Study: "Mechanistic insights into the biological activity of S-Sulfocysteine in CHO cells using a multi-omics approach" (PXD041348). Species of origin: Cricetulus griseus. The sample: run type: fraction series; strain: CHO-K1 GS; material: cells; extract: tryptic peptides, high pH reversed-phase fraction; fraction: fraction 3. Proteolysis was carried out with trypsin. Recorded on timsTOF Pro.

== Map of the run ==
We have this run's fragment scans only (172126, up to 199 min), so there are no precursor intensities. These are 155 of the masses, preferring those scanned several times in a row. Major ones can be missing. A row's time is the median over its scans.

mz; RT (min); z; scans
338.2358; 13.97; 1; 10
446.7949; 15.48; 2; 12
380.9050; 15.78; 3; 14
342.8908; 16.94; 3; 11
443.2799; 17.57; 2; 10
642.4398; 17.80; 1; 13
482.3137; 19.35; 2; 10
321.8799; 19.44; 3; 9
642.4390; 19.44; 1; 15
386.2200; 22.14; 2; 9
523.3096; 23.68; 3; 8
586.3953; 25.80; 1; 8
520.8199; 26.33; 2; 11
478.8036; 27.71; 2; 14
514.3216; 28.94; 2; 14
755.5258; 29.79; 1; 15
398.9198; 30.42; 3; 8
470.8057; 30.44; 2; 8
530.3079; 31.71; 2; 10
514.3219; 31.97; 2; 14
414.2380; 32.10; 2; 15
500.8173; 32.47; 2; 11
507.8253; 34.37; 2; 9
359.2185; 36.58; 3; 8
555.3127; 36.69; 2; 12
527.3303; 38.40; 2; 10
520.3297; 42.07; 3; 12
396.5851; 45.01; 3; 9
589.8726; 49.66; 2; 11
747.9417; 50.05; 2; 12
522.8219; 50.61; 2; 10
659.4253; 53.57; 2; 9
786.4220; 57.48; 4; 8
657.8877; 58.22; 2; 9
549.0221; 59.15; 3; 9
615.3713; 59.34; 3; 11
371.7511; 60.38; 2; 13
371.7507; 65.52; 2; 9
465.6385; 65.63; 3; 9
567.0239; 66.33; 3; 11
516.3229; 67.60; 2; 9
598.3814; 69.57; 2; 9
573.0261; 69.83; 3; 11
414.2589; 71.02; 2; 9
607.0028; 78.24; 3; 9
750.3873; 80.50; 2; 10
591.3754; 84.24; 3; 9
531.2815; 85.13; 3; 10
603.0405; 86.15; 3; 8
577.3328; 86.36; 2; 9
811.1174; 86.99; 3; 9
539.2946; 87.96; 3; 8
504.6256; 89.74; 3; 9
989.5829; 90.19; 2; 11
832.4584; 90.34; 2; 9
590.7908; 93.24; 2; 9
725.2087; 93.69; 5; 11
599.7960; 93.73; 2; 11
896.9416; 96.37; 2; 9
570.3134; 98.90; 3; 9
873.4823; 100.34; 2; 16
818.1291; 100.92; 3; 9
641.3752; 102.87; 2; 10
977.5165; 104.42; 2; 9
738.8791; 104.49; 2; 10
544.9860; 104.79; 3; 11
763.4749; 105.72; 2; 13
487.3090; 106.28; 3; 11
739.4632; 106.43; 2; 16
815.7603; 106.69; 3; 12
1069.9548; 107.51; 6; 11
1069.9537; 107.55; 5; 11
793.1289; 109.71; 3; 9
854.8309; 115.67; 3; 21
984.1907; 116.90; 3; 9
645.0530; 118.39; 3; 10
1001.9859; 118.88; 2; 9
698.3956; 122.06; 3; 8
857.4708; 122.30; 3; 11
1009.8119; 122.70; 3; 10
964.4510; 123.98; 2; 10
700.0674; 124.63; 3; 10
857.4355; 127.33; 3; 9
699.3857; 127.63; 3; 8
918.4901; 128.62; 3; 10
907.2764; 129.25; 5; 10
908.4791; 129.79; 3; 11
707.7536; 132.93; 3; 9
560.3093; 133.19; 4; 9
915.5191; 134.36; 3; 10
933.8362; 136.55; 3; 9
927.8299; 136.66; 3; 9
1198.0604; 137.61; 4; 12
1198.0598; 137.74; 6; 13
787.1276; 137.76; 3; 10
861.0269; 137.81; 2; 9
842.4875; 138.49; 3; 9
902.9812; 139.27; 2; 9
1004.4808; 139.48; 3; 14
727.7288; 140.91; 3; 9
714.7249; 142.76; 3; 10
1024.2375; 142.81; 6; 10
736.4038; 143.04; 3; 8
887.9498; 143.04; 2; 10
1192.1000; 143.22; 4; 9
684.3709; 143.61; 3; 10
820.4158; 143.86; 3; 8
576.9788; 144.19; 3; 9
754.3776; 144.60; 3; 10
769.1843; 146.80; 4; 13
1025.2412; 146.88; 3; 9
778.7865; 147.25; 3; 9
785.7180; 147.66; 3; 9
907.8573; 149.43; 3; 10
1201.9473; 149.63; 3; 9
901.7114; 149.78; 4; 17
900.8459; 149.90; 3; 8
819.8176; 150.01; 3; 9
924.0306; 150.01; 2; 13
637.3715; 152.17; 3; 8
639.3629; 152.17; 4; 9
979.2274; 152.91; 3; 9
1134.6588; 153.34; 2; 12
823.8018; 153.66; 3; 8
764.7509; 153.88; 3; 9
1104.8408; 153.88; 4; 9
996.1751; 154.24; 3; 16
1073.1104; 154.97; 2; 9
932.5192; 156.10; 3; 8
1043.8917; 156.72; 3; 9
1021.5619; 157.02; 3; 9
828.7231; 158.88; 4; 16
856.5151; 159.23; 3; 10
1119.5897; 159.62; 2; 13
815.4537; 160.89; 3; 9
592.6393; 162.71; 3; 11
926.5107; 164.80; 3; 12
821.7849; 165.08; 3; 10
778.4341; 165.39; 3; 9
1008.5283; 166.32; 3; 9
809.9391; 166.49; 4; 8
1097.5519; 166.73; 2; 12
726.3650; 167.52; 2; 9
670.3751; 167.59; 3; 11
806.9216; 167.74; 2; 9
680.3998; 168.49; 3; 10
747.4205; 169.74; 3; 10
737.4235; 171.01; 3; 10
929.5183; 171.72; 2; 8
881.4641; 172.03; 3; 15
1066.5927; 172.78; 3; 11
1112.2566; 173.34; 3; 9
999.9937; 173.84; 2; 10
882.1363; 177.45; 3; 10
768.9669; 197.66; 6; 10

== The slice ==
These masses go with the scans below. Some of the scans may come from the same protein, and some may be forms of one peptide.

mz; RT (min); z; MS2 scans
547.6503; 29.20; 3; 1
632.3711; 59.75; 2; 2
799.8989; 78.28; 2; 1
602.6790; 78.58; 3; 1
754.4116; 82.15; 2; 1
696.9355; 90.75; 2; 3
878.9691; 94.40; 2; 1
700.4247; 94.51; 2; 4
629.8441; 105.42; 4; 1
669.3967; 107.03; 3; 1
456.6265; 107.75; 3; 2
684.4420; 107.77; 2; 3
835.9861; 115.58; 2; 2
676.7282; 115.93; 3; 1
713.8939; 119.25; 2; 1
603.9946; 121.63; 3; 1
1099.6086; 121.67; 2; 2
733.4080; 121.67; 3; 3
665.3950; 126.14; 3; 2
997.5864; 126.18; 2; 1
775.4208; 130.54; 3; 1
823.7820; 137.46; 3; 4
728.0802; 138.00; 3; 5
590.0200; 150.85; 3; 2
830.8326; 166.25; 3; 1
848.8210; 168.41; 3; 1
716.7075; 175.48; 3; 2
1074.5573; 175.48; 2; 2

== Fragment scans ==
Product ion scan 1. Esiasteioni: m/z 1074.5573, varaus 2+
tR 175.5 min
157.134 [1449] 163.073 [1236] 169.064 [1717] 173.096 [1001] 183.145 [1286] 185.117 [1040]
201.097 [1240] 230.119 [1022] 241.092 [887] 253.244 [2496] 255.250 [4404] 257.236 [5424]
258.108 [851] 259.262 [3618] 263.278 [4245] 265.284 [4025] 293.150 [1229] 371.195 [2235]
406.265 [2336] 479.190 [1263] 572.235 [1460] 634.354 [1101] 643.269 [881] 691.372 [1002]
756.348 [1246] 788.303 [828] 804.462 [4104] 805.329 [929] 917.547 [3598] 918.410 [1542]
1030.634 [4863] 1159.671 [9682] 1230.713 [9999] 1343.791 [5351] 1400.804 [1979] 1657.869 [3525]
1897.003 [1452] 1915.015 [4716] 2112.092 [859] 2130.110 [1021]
Candidate: (+304.21)-TPMGLLLEALGQEQEAGS, probability 99%
Protein: PRA1 family protein (Praf2, A0A061HX82)
Fragment annotation:
y2 163.073
int(QE) 258.108
int(EALG) 371.195
b1 406.265
b3 634.354
b4 691.372
y8-NH3 788.303
b5 804.462
y8 805.329
b6 917.547
y9 918.410
b7 1030.634
b8 1159.671
b9 1230.713
b10 1343.791
b11 1400.804
b15-H2O 1897.003
b15 1915.015

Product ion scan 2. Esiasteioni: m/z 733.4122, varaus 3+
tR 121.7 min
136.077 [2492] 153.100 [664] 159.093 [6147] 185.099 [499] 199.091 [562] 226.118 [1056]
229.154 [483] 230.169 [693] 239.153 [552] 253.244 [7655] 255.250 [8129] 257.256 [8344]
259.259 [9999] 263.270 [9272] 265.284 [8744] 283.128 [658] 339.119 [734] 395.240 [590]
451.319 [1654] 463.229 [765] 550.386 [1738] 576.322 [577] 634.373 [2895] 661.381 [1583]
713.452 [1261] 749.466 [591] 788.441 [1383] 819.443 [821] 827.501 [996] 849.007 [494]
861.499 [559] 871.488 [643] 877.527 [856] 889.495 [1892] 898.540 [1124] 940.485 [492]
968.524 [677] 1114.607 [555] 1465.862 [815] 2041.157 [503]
Candidate: (+304.21)-SLEPGTPQWANYVK(+304.21), probability 99%
Protein: Galactokinase (Galk1, A0A3L7HBS5)
Fragment annotation:
imm(Y) 136.077
imm(W) 159.093
y1 451.319
y2 550.386
b3 634.373
y3 713.452
b5 788.441
y4 827.501
a6 861.499
b6-H2O 871.488
b6 889.495
y5 898.540
b7-H2O 968.524
b8 1114.607

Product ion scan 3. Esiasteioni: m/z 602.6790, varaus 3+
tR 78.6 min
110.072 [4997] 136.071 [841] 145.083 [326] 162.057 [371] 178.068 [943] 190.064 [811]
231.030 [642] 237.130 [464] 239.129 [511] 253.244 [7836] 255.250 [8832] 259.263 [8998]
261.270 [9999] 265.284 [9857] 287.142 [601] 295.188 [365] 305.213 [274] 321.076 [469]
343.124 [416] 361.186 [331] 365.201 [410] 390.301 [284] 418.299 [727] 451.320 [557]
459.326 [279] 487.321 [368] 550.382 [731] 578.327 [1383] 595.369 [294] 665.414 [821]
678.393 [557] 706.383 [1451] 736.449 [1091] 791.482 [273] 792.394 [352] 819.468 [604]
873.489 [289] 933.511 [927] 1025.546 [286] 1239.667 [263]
Candidate: (+304.21)-LC(+57.02)QLNHADVK(+304.21), probability 99%
Protein: NAD-capped RNA hydrolase NUDT12 (A0A8C2LJW4)
Fragment annotation:
imm(H) 110.072
tag ion 305.213
a1 390.301
b1 418.299
y1 451.320
y2 550.382
b2 578.327
y3 665.414
a3 678.393
b3 706.383
y4 736.449
b4 819.468
b5 933.511

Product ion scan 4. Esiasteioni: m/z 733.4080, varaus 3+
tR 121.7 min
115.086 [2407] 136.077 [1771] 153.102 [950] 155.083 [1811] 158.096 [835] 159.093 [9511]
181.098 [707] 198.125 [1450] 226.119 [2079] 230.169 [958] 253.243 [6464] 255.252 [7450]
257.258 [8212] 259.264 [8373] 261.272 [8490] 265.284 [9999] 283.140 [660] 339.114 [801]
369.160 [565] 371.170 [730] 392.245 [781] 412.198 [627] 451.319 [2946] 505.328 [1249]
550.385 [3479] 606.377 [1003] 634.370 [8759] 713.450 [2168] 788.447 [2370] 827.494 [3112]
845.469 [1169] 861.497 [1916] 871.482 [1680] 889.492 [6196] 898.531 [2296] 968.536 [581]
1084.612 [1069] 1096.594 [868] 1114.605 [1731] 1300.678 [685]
The same precursor as scan 2 and at about the same time. The peaks in common include that scan's b5, b6, b8, y1, y2, y3, y4 and y5.
Candidate: (+304.21)-SLEPGTPQWANYVK(+304.21), probability 99%
Protein: Galactokinase (Galk1, A0A3L7HBS5)
Fragment annotation:
imm(Y) 136.077
int(PG) 155.083
imm(W) 159.093
int(PQ-CO) 198.125
int(PQ) 226.119
b1 392.245
int(PQW) 412.198
y1 451.319
b2 505.328
y2 550.385
a3 606.377
b3 634.370
y3 713.450
b5 788.447
y4 827.494
a6 861.497
b6-H2O 871.482
b6 889.492
y5 898.531
b7-H2O 968.536
y6 1084.612
b8-H2O 1096.594
b8 1114.605
b9 1300.678

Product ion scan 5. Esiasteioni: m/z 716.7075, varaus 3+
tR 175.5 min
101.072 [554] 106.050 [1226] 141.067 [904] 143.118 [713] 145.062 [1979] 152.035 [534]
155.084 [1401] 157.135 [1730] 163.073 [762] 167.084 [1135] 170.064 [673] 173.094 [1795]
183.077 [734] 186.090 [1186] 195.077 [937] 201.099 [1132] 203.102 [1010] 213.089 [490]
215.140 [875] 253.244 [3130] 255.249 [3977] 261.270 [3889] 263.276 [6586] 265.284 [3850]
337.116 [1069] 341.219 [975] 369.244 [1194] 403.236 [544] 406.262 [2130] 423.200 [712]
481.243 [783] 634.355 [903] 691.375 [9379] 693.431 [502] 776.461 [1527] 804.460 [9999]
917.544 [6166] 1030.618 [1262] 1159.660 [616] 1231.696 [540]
Same neutral mass as scan 1, in a different charge state and at about the same time. Shared peaks include that scan's b1, b3, b4, b5, b6, b7, b8 and y2.
Candidate: (+304.21)-TPMGLLLEALGQEQEAGS, probability 99%
Protein: PRA1 family protein (Praf2, A0A061HX82)
Fragment annotation:
imm(Q) 101.072
y1 106.050
y2-H2O 145.062
y2 163.073
b1 406.262
b3 634.355
b4 691.375
a5 776.461
b5 804.460
b6 917.544
b7 1030.618
b8 1159.660

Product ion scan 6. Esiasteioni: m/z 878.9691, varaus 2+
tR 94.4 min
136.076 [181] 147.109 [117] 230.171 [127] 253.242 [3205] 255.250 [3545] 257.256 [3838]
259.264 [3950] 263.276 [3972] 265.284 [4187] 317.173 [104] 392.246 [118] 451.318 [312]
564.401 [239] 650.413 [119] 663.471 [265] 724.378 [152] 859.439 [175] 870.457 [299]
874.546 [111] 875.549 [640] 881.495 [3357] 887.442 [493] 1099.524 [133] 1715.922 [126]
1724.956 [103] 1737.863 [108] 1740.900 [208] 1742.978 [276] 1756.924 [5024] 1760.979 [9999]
Candidate: (+304.21)-NNC(+57.02)DWLQAK(+304.21), probability 90%
Protein: NAD-capped RNA hydrolase NUDT12 (A0A8C2LJW4)
Fragment annotation:
y1 451.318
y3 650.413
precursor-NH3^2+ 870.457
precursor 1756.924

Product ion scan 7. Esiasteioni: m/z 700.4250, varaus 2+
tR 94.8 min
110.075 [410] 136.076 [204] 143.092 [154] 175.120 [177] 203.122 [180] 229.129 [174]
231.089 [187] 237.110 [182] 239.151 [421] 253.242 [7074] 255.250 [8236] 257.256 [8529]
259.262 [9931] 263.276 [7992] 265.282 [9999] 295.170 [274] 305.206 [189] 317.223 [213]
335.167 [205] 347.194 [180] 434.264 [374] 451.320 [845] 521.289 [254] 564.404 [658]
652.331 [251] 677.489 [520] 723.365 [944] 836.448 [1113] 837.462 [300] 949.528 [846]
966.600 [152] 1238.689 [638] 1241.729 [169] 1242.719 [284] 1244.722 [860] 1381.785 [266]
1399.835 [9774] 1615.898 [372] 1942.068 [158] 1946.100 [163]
Candidate: (+304.21)-ESMAIIK(+304.21), probability 90%
Protein: Ras-related GTP-binding protein (Rragc, A0A3L7I8K9)
Fragment annotation:
b1 434.264
y1 451.320
b2 521.289
y2 564.404
b3 652.331
y3 677.489
b4 723.365
b5 836.448
b6 949.528
y6 966.600

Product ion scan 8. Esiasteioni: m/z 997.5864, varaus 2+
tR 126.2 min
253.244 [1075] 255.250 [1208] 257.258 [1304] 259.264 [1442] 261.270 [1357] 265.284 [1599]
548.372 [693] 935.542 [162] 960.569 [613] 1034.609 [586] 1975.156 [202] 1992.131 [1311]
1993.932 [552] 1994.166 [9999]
Candidate: (+304.21)-SLETSLVPLSDPK(+304.21), probability 90%
Protein: Galactokinase (Galk1, A0A3L7HBS5)
Fragment annotation:
y2 548.372
b6 935.542
y6 960.569
b7 1034.609
precursor 1994.166

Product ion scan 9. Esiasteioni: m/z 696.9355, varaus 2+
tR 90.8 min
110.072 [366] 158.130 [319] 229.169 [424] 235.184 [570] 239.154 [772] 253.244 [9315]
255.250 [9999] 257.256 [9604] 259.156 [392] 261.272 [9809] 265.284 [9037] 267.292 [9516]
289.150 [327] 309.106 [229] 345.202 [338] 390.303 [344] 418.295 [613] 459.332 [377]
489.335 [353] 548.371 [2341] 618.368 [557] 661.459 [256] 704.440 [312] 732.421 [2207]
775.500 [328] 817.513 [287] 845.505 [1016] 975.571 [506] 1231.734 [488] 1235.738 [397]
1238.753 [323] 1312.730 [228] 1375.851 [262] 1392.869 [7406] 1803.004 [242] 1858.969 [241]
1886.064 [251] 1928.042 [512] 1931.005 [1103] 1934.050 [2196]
Candidate: (+304.21)-IAENLPK(+304.21), probability 90%
Protein: Zinc finger RNA-binding protein (Zfr, A0A9J7JD48)
Fragment annotation:
a1 390.303
b1 418.295
b2 489.335
y2 548.371
y3 661.459
b4 732.421
y4 775.500
a5 817.513
b5 845.505
y6 975.571
precursor 1392.869

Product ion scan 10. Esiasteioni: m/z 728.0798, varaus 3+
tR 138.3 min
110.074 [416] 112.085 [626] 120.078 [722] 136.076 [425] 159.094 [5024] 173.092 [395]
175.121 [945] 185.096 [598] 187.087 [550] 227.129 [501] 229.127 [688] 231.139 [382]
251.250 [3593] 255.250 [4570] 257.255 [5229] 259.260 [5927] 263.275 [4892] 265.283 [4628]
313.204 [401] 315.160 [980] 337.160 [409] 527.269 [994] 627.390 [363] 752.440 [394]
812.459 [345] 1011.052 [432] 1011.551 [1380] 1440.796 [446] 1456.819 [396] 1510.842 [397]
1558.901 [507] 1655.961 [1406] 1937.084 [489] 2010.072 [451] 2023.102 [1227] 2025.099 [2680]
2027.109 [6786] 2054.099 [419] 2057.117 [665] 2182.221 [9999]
Candidate: (+42.01)-AAWRPPK(+304.21)VEELLAEAR, probability 90%
Protein: Galactokinase (Galk1, A0A3L7HBS5)
Fragment annotation:
imm(R-NH3) 112.085
imm(W) 159.094
y1 175.121
y2-NH3 229.127
b4 527.269
b11^2+ 812.459
y9-H2O 1011.551
b10 1510.842
y11 1558.901
y12 1655.961
b14 1937.084
precursor 2182.221

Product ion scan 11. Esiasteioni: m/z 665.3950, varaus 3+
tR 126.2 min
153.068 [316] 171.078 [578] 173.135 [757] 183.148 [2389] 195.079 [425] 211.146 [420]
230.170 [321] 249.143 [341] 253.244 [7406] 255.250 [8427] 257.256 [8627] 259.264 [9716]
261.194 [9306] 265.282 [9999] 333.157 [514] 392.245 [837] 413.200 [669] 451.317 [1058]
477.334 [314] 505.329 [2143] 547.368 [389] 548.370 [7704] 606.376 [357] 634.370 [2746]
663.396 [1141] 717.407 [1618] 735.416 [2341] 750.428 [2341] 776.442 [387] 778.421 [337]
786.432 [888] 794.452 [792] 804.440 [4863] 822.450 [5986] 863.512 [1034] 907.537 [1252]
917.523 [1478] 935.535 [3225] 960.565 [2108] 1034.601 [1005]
The same neutral mass as scan 8, in a different charge state and at about the same time. Shared peaks include that scan's b6, b7, y2 and y6.
Candidate: (+304.21)-SLETSLVPLSDPK(+304.21), probability 99%
Protein: Galactokinase (Galk1, A0A3L7HBS5)
Fragment annotation:
b1 392.245
int(PLSD) 413.200
y1 451.317
a2 477.334
b2 505.329
y2 548.370
a3 606.376
b3 634.370
y3 663.396
b4-H2O 717.407
b4 735.416
y4 750.428
a5 794.452
b5-H2O 804.440
b5 822.450
y5 863.512
a6 907.537
b6-H2O 917.523
b6 935.535
y6 960.565
b7 1034.601

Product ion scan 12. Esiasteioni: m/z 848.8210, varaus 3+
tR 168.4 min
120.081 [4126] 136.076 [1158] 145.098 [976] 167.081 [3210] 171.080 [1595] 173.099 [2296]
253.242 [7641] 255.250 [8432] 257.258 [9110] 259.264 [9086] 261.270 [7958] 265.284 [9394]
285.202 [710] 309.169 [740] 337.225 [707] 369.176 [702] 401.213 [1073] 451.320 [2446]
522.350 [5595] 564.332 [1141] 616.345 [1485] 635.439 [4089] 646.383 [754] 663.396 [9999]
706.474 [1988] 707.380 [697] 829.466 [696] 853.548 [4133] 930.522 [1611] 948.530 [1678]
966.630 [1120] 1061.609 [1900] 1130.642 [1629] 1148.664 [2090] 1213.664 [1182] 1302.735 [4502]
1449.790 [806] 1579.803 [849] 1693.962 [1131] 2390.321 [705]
Candidate: (+304.21)-ASTVPSTLSTAEEIFAIAK(+304.21), probability 99%
Protein: DNA polymerase kappa (Polk, A0A9J7FDD6)
Fragment annotation:
imm(F) 120.081
y1 451.320
y2 522.350
b3 564.332
y3 635.439
b4 663.396
y4 706.474
b6-H2O 829.466
y5 853.548
b7-H2O 930.522
b7 948.530
y6 966.630
b8 1061.609
b9-H2O 1130.642
b9 1148.664
b11-H2O 1302.735
b12 1449.790

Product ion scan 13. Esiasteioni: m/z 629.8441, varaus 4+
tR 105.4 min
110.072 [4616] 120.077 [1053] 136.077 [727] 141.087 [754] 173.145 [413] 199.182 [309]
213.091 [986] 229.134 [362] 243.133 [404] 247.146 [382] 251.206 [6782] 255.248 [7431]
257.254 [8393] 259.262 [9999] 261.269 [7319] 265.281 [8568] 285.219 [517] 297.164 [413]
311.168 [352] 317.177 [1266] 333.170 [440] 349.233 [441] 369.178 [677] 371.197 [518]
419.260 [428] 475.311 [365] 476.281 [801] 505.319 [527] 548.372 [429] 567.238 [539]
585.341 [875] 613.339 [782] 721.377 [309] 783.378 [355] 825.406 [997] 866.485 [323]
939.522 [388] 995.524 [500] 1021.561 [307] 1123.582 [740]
Candidate: (+304.21)-NGHPDAVQLLLDK(+304.21)GC(+57.02)DR, probability 90%
Protein: NAD-capped RNA hydrolase NUDT12 (A0A8C2LJW4)
Fragment annotation:
imm(H) 110.072
b1 419.260
b2 476.281
a3 585.341
b3 613.339
b7 995.524
b8 1123.582

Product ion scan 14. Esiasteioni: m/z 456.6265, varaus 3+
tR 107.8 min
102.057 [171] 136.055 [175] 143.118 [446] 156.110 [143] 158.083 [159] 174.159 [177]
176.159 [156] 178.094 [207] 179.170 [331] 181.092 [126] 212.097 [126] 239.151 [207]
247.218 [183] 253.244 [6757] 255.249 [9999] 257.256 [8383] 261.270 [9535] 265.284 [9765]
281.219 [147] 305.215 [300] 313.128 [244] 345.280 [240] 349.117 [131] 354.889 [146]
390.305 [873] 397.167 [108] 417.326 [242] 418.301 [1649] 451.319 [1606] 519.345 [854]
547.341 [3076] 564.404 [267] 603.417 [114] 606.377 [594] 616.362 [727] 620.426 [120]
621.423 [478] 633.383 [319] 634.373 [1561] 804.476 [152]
Candidate: (+304.21)-IESIGLK(+304.21), probability 90%
Protein: PRA1 family protein (Praf2, A0A061HX82)
Fragment annotation:
tag ion 305.215
a1 390.305
b1 418.301
y1 451.319
a2 519.345
b2 547.341
y2 564.404
y3-H2O 603.417
a3 606.377
b3-H2O 616.362
y3 621.423
b3 634.373
b5 804.476

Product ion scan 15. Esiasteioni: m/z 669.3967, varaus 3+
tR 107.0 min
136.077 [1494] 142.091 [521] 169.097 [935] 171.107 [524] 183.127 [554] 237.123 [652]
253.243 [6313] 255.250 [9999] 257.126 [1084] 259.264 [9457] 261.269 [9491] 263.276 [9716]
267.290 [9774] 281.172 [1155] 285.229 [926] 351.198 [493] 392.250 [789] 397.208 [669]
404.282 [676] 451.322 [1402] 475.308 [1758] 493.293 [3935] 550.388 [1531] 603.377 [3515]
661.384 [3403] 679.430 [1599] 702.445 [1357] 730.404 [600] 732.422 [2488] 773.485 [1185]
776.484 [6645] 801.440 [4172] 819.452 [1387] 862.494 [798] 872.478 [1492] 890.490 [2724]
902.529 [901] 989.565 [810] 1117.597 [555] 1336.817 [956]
Candidate: (+304.21)-STPAASAVQIPEVK(+304.21), probability 99%
Protein: Zinc finger RNA-binding protein (Zfr, A0A9J7JD48)
Fragment annotation:
b1 392.250
y1 451.322
b2 493.293
y2 550.388
b4 661.384
y3 679.430
b5 732.422
y4 776.484
b6-H2O 801.440
b6 819.452
a7 862.494
b7-H2O 872.478
b7 890.490
b8 989.565

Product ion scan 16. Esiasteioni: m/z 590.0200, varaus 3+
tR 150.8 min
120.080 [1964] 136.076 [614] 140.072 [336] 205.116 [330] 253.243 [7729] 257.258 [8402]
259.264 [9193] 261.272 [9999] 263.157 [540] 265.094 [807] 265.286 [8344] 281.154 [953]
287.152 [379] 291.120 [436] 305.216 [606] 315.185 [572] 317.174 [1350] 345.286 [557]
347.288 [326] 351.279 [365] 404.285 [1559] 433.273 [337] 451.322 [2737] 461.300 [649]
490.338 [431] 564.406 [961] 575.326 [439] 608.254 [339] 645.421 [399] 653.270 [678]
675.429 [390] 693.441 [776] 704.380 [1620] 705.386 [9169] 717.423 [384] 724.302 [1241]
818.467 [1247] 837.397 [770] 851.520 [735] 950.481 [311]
Candidate: (+304.21)-VWDIVGTELK(+304.21), probability 99%
Protein: E3 ubiquitin-protein ligase TRAF7 (Traf7, A0A9J7KBK3)
Fragment annotation:
tag ion 305.216
b1 404.285
y1 451.322
y2 564.406
y3 693.441
b3 705.386
b4 818.467
y5 851.520

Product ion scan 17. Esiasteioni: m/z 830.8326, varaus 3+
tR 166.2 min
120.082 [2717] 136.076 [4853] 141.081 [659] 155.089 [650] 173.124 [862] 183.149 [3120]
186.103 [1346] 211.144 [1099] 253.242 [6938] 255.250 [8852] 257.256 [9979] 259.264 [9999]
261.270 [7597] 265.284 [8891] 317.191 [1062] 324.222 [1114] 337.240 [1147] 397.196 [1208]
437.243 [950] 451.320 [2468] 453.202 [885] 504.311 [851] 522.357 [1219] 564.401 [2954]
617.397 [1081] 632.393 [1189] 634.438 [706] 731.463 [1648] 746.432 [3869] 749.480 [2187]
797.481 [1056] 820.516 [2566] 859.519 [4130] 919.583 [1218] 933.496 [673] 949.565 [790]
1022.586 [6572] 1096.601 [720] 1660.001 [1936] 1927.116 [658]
Candidate: (+304.21)-AQLELYPEPLLVANAIK(+304.21), probability 99%
Protein: Hyccin PI4KA lipid kinase complex subunit 1 (Hycc1, A0A8C2M6P7)
Fragment annotation:
imm(Y) 136.076
y1 451.320
b2 504.311
y2 564.401
b3 617.397
b4 746.432
y4 749.480
y5 820.516
b5 859.519
y6 919.583
b6 1022.586
b15 1927.116

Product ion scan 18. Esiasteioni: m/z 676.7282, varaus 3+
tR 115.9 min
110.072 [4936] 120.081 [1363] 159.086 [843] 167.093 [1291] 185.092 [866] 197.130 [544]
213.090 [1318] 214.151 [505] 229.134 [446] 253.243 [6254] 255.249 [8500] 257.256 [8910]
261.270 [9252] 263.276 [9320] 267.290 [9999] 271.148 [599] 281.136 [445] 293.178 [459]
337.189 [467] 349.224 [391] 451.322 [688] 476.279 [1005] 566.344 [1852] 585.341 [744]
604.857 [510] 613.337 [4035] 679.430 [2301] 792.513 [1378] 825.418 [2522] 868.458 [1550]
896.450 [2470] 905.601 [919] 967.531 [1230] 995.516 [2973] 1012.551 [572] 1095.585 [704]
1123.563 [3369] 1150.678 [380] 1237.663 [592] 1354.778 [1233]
Against scan 13, this peptide measures about 488.18 Da lighter. Shared peaks include scan 13's b2, b3, b7 and b8.
Candidate: (+304.21)-NGHPDAVQLLLDK(+304.21), probability 99%
Protein: NAD-capped RNA hydrolase NUDT12 (A0A8C2LJW4)
Fragment annotation:
imm(H) 110.072
y1 451.322
b2 476.279
y2 566.344
a3 585.341
b3 613.337
y3 679.430
y4 792.513
b5 825.418
a6 868.458
b6 896.450
y5 905.601
a7 967.531
b7 995.516
a8 1095.585
b8 1123.563

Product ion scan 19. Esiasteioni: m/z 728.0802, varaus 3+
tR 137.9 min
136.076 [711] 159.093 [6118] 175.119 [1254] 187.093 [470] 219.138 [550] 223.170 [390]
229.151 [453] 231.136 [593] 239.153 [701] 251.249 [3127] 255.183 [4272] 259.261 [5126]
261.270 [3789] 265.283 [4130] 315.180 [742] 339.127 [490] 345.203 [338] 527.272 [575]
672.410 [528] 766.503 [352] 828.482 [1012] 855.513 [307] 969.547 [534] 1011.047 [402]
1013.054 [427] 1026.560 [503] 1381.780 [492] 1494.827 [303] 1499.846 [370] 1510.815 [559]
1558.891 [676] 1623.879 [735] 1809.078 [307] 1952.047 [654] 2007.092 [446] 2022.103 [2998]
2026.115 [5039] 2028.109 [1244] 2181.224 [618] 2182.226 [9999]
The same precursor as scan 10 and at about the same time. Recurring here: scan 10's b4, b10, y1 and y11.
Candidate: (+42.01)-AAWRPPK(+304.21)VEELLAEAR, probability 90%
Protein: Galactokinase (Galk1, A0A3L7HBS5)
Fragment annotation:
imm(W) 159.093
y1 175.119
b4 527.272
y6 672.410
y12^2+ 828.482
y15-NH3^2+ 1026.560
b9 1381.780
b10 1510.815
y11 1558.891
b11 1623.879
precursor 2182.226

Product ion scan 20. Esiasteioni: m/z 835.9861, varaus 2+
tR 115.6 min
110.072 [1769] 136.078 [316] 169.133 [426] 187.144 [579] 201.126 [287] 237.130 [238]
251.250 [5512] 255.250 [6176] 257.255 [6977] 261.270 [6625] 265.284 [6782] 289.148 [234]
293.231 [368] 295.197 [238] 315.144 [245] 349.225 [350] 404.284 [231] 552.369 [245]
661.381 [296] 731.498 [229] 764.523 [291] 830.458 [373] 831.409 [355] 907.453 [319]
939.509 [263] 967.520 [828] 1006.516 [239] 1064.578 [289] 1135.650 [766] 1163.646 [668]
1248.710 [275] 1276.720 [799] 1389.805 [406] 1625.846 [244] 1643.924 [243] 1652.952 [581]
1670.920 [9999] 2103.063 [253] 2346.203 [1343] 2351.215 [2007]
Candidate: (+304.21)-EQVMDVLTK(+304.21), probability 90%
Protein: NAD-capped RNA hydrolase NUDT12 (A0A8C2LJW4)
Fragment annotation:
y2 552.369
b3 661.381
y4 764.523
b5 907.453
b6 1006.516

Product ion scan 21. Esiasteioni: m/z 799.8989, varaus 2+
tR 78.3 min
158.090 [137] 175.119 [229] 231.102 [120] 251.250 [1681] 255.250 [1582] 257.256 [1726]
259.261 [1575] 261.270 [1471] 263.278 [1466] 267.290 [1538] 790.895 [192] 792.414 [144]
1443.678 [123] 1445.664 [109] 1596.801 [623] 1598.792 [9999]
Candidate: (+304.21)-GNMLLSSGEAC(+57.02)R, probability 60%
Protein: Rho GTPase-activating protein 4 (H671_xg20130, A0A061I0V3), if the peptide is right
Fragment annotation:
y1-NH3 158.090
y1 175.119
precursor-H2O^2+ 790.895
precursor 1598.792

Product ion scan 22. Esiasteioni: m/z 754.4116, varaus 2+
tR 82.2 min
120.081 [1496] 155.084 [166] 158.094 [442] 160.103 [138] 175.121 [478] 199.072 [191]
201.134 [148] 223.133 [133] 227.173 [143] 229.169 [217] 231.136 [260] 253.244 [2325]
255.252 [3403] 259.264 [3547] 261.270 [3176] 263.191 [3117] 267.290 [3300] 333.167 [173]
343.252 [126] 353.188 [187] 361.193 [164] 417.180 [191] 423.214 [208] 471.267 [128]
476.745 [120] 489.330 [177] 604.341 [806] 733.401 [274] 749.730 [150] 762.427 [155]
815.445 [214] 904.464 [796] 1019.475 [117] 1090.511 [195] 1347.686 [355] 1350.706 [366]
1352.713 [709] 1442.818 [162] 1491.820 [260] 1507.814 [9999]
Candidate: (+304.21)-LADTGFQPQAR, probability 90%
Protein: Sodium-coupled neutral amino acid transporter 10 isoform X1 (Slc38a10, A0A9J7GF14)
Fragment annotation:
imm(F) 120.081
y1-NH3 158.094
y1 175.121
y4 471.267
b2 489.330
b5 762.427
y8 904.464
y9 1019.475
y10 1090.511
precursor 1507.814

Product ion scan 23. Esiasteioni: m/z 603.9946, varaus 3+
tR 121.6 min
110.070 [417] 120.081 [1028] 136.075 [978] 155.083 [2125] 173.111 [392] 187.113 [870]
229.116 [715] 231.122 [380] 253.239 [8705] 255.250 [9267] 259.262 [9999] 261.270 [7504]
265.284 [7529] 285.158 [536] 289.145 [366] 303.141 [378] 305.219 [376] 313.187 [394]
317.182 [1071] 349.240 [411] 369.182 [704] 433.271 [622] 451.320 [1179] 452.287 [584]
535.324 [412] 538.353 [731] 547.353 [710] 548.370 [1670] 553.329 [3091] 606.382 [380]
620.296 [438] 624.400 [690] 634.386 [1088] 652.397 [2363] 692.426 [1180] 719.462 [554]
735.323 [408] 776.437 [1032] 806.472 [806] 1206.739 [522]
Candidate: (+304.21)-TVTLGIWDTAGSER, probability 55%; alternatively (+304.21)-FTDSAIAM(+15.99)NSK(+304.21) via the M+1 peak, probability 15%
Protein: Ras-related protein Rab-24 (H671_3g8837, A0A061IBW5), if the peptide is right
Fragment annotation for the leading candidate:
b3 606.382
y6 620.296
b4 719.462
y7 735.323

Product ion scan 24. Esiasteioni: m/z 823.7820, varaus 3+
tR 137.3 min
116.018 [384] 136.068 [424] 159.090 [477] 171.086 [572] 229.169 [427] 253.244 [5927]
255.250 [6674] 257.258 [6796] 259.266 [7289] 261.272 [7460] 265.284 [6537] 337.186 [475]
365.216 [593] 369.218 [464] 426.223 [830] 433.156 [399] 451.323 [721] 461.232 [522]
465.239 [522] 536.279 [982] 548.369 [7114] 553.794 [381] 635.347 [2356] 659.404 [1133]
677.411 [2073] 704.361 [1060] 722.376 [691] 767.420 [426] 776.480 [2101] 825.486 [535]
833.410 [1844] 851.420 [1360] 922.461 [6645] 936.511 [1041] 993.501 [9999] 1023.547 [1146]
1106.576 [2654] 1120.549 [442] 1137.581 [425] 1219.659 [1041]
Candidate: (+304.21)-C(+57.02)AVSEAAIILNSC(+57.02)VEPK(+304.21), probability 99%
Protein: Zinc finger RNA-binding protein (Zfr, A0A9J7JD48)
Fragment annotation:
b1 465.239
b2 536.279
y2 548.369
b3 635.347
y3-H2O 659.404
y3 677.411
b4-H2O 704.361
b4 722.376
y4 776.480
b5-H2O 833.410
b5 851.420
b6 922.461
y5 936.511
b7 993.501
y6 1023.547
b8 1106.576
y7-NH3 1120.549
y7 1137.581
b9 1219.659

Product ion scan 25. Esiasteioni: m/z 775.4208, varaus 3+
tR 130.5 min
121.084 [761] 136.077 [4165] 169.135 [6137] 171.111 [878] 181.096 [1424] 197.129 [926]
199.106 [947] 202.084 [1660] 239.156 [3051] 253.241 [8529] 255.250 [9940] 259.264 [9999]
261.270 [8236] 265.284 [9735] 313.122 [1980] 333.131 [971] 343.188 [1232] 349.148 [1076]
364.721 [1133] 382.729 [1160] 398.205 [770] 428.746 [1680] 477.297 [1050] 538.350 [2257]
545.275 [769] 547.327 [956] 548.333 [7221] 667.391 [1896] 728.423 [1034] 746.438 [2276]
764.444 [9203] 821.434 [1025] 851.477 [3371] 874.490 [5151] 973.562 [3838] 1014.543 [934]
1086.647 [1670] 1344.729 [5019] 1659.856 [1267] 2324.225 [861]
Candidate: no confident match

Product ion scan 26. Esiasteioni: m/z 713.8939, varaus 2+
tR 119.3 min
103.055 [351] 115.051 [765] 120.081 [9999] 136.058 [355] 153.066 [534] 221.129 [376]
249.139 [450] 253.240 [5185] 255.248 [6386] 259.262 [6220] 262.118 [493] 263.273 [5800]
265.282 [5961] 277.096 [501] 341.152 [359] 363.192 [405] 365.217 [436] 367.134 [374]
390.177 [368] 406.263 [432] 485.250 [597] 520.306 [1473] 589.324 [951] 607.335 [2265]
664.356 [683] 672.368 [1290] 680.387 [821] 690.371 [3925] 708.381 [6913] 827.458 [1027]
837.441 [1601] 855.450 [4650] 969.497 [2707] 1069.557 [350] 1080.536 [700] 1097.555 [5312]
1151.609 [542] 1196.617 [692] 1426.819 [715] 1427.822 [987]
Candidate: (+304.21)-TNSTFNQVVL, probability 99%
Protein: 60S ribosomal protein L18 isoform X2 (Rpl18, A0A9J7JUB5)
Fragment annotation:
imm(F) 120.081
int(FN) 262.118
int(FNQ) 390.177
b1 406.263
b2 520.306
b3-H2O 589.324
b3 607.335
a4 680.387
b4-H2O 690.371
b4 708.381
a5 827.458
b5-H2O 837.441
b5 855.450
b6 969.497
a7 1069.557
b7-NH3 1080.536
b7 1097.555
b8 1196.617

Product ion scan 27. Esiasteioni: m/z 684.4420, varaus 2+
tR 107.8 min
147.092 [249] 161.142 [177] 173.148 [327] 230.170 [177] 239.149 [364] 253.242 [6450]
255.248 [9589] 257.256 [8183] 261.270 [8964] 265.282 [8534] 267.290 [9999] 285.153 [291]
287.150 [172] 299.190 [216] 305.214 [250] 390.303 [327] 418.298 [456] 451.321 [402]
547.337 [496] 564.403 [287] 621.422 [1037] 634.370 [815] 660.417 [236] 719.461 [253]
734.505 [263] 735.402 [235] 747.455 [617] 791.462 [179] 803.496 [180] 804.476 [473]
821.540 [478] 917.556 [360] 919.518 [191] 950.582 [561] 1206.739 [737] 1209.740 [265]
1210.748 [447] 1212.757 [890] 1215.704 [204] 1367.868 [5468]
The same neutral mass as scan 14, in a different charge state and at about the same time. The peaks in common include scan 14's b1, b2, b3, b5, y1, y2 and y3.
Candidate: (+304.21)-IESIGLK(+304.21), probability 80%
Protein: PRA1 family protein (Praf2, A0A061HX82), if the peptide is right
Fragment annotation:
tag ion 305.214
a1 390.303
b1 418.298
y1 451.321
b2 547.337
y2 564.403
y3 621.422
b3 634.370
a4 719.461
y4 734.505
b4 747.455
b5 804.476
y5 821.540
b6 917.556
y6 950.582
precursor 1367.868

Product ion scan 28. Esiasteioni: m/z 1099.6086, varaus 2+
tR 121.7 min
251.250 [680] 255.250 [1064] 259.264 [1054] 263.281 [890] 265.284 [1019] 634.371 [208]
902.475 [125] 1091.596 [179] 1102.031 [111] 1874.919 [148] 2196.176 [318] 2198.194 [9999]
Candidate: (+304.21)-SLEPGTPQWANYVK(+304.21), probability 60%
Protein: Galactokinase (Galk1, A0A3L7HBS5), if the peptide is right
Fragment annotation:
b3 634.371

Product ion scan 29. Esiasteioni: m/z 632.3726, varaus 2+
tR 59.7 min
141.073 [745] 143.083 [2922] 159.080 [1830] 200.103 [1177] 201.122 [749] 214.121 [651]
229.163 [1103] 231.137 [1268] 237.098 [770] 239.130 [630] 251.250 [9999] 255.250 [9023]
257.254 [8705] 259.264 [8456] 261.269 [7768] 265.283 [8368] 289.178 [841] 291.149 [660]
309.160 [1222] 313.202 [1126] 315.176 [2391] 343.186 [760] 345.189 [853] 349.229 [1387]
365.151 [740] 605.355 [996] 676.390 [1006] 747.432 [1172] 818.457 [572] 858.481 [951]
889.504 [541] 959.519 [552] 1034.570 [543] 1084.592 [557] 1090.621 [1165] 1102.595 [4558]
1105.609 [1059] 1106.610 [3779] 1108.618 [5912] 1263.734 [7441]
Candidate: (+304.21)-TAQAAAALSR, probability 90%
Protein: Galactokinase (Galk1, A0A3L7HBS5)
Fragment annotation:
b3 605.355
b4 676.390
b5 747.432
b6 818.457
y9 858.481
b7 889.504
precursor 1263.734

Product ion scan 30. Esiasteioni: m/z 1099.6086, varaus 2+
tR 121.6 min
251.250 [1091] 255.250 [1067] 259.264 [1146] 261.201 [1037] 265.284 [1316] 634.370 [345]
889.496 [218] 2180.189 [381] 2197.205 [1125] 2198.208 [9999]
Candidate: (+304.21)-SLEPGTPQWANYVK(+304.21), probability 60%
Protein: Galactokinase (Galk1, A0A3L7HBS5), if the peptide is right
Fragment annotation:
b3 634.370
b6 889.496
precursor 2198.208

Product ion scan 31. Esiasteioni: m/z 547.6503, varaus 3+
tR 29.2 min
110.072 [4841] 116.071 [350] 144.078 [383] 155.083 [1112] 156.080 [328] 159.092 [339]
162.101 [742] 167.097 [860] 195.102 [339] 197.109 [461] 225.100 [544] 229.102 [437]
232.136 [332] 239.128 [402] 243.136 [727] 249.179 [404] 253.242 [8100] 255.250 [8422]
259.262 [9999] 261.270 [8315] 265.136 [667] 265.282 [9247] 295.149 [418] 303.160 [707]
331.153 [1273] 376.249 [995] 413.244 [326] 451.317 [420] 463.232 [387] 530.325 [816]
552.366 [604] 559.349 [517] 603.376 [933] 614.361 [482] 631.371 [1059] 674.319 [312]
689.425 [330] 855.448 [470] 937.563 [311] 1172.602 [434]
Candidate: (+304.21)-APGTPHSHTK(+304.21), probability 80%
Protein: 60S ribosomal protein L18 isoform X2 (Rpl18, A0A9J7JUB5), if the peptide is right
Fragment annotation:
imm(H) 110.072
b1 376.249
y1 451.317
b3 530.325
y2 552.366
a4 603.376
b4 631.371
y3 689.425
b9-H2O 1172.602

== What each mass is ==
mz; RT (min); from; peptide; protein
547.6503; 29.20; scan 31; (+304.21)-APGTPHSHTK(+304.21) (uncertain); Rpl18, if the peptide is right
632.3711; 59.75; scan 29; (+304.21)-TAQAAAALSR; Galk1
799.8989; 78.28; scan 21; (+304.21)-GNMLLSSGEAC(+57.02)R (uncertain); Rho GTPase-activating protein 4 (A0A061I0V3), if the peptide is right
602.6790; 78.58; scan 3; (+304.21)-LC(+57.02)QLNHADVK(+304.21); NAD-capped RNA hydrolase NUDT12 (A0A8C2LJW4)
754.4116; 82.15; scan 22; (+304.21)-LADTGFQPQAR; Slc38a10
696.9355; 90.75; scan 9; (+304.21)-IAENLPK(+304.21); Zfr
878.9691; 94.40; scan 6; (+304.21)-NNC(+57.02)DWLQAK(+304.21); NAD-capped RNA hydrolase NUDT12 (A0A8C2LJW4)
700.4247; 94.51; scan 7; (+304.21)-ESMAIIK(+304.21); Rragc
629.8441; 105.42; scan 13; (+304.21)-NGHPDAVQLLLDK(+304.21)GC(+57.02)DR; NAD-capped RNA hydrolase NUDT12 (A0A8C2LJW4)
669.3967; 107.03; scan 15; (+304.21)-STPAASAVQIPEVK(+304.21); Zfr
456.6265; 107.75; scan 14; (+304.21)-IESIGLK(+304.21); Praf2
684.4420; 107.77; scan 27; (+304.21)-IESIGLK(+304.21) (uncertain); Praf2, if the peptide is right
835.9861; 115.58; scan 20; (+304.21)-EQVMDVLTK(+304.21); NAD-capped RNA hydrolase NUDT12 (A0A8C2LJW4)
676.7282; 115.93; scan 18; (+304.21)-NGHPDAVQLLLDK(+304.21); NAD-capped RNA hydrolase NUDT12 (A0A8C2LJW4)
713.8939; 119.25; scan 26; (+304.21)-TNSTFNQVVL; Rpl18
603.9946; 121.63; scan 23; (+304.21)-TVTLGIWDTAGSER (uncertain); Ras-related protein Rab-24 (A0A061IBW5), if the peptide is right
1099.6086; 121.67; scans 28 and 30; (+304.21)-SLEPGTPQWANYVK(+304.21) (uncertain); Galk1, if the peptide is right
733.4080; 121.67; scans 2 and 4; (+304.21)-SLEPGTPQWANYVK(+304.21); Galk1
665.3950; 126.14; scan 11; (+304.21)-SLETSLVPLSDPK(+304.21); Galk1
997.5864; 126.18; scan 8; (+304.21)-SLETSLVPLSDPK(+304.21); Galk1
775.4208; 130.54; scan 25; unassigned; -
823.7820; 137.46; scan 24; (+304.21)-C(+57.02)AVSEAAIILNSC(+57.02)VEPK(+304.21); Zfr
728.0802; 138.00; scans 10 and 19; (+42.01)-AAWRPPK(+304.21)VEELLAEAR; Galk1
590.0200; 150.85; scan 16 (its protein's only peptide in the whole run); (+304.21)-VWDIVGTELK(+304.21); Traf7 (rests on one peptide)
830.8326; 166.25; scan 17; (+304.21)-AQLELYPEPLLVANAIK(+304.21); Hycc1
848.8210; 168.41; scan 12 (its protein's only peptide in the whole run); (+304.21)-ASTVPSTLSTAEEIFAIAK(+304.21); Polk (rests on one peptide)
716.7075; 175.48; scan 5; (+304.21)-TPMGLLLEALGQEQEAGS; Praf2
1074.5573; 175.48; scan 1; (+304.21)-TPMGLLLEALGQEQEAGS; Praf2

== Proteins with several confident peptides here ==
- Scans 1, 5 and 14: 2 peptides of PRA1 family protein (Praf2, A0A061HX82). These scans cover residues 153-159 and 161-178 of its 178 residues. Scan 27 may belong here too.
- Scans 2, 4, 8, 10, 11, 19 and 29: 4 peptides of Galactokinase (Galk1, A0A3L7HBS5). These scans cover residues 2-17, 98-111, 205-217 and 288-297 of its 392 residues. Scans 28 and 30 may belong here too.
- Scans 3, 6, 13, 18 and 20: 5 peptides of NAD-capped RNA hydrolase NUDT12 (A0A8C2LJW4). These scans cover residues 56-72, 134-142, 176-185 and 425-433 of its 470 residues.
- Scans 9, 15 and 24: 3 peptides of Zinc finger RNA-binding protein (Zfr, A0A9J7JD48). These scans cover residues 536-549, 832-838 and 852-868 of its 1082 residues.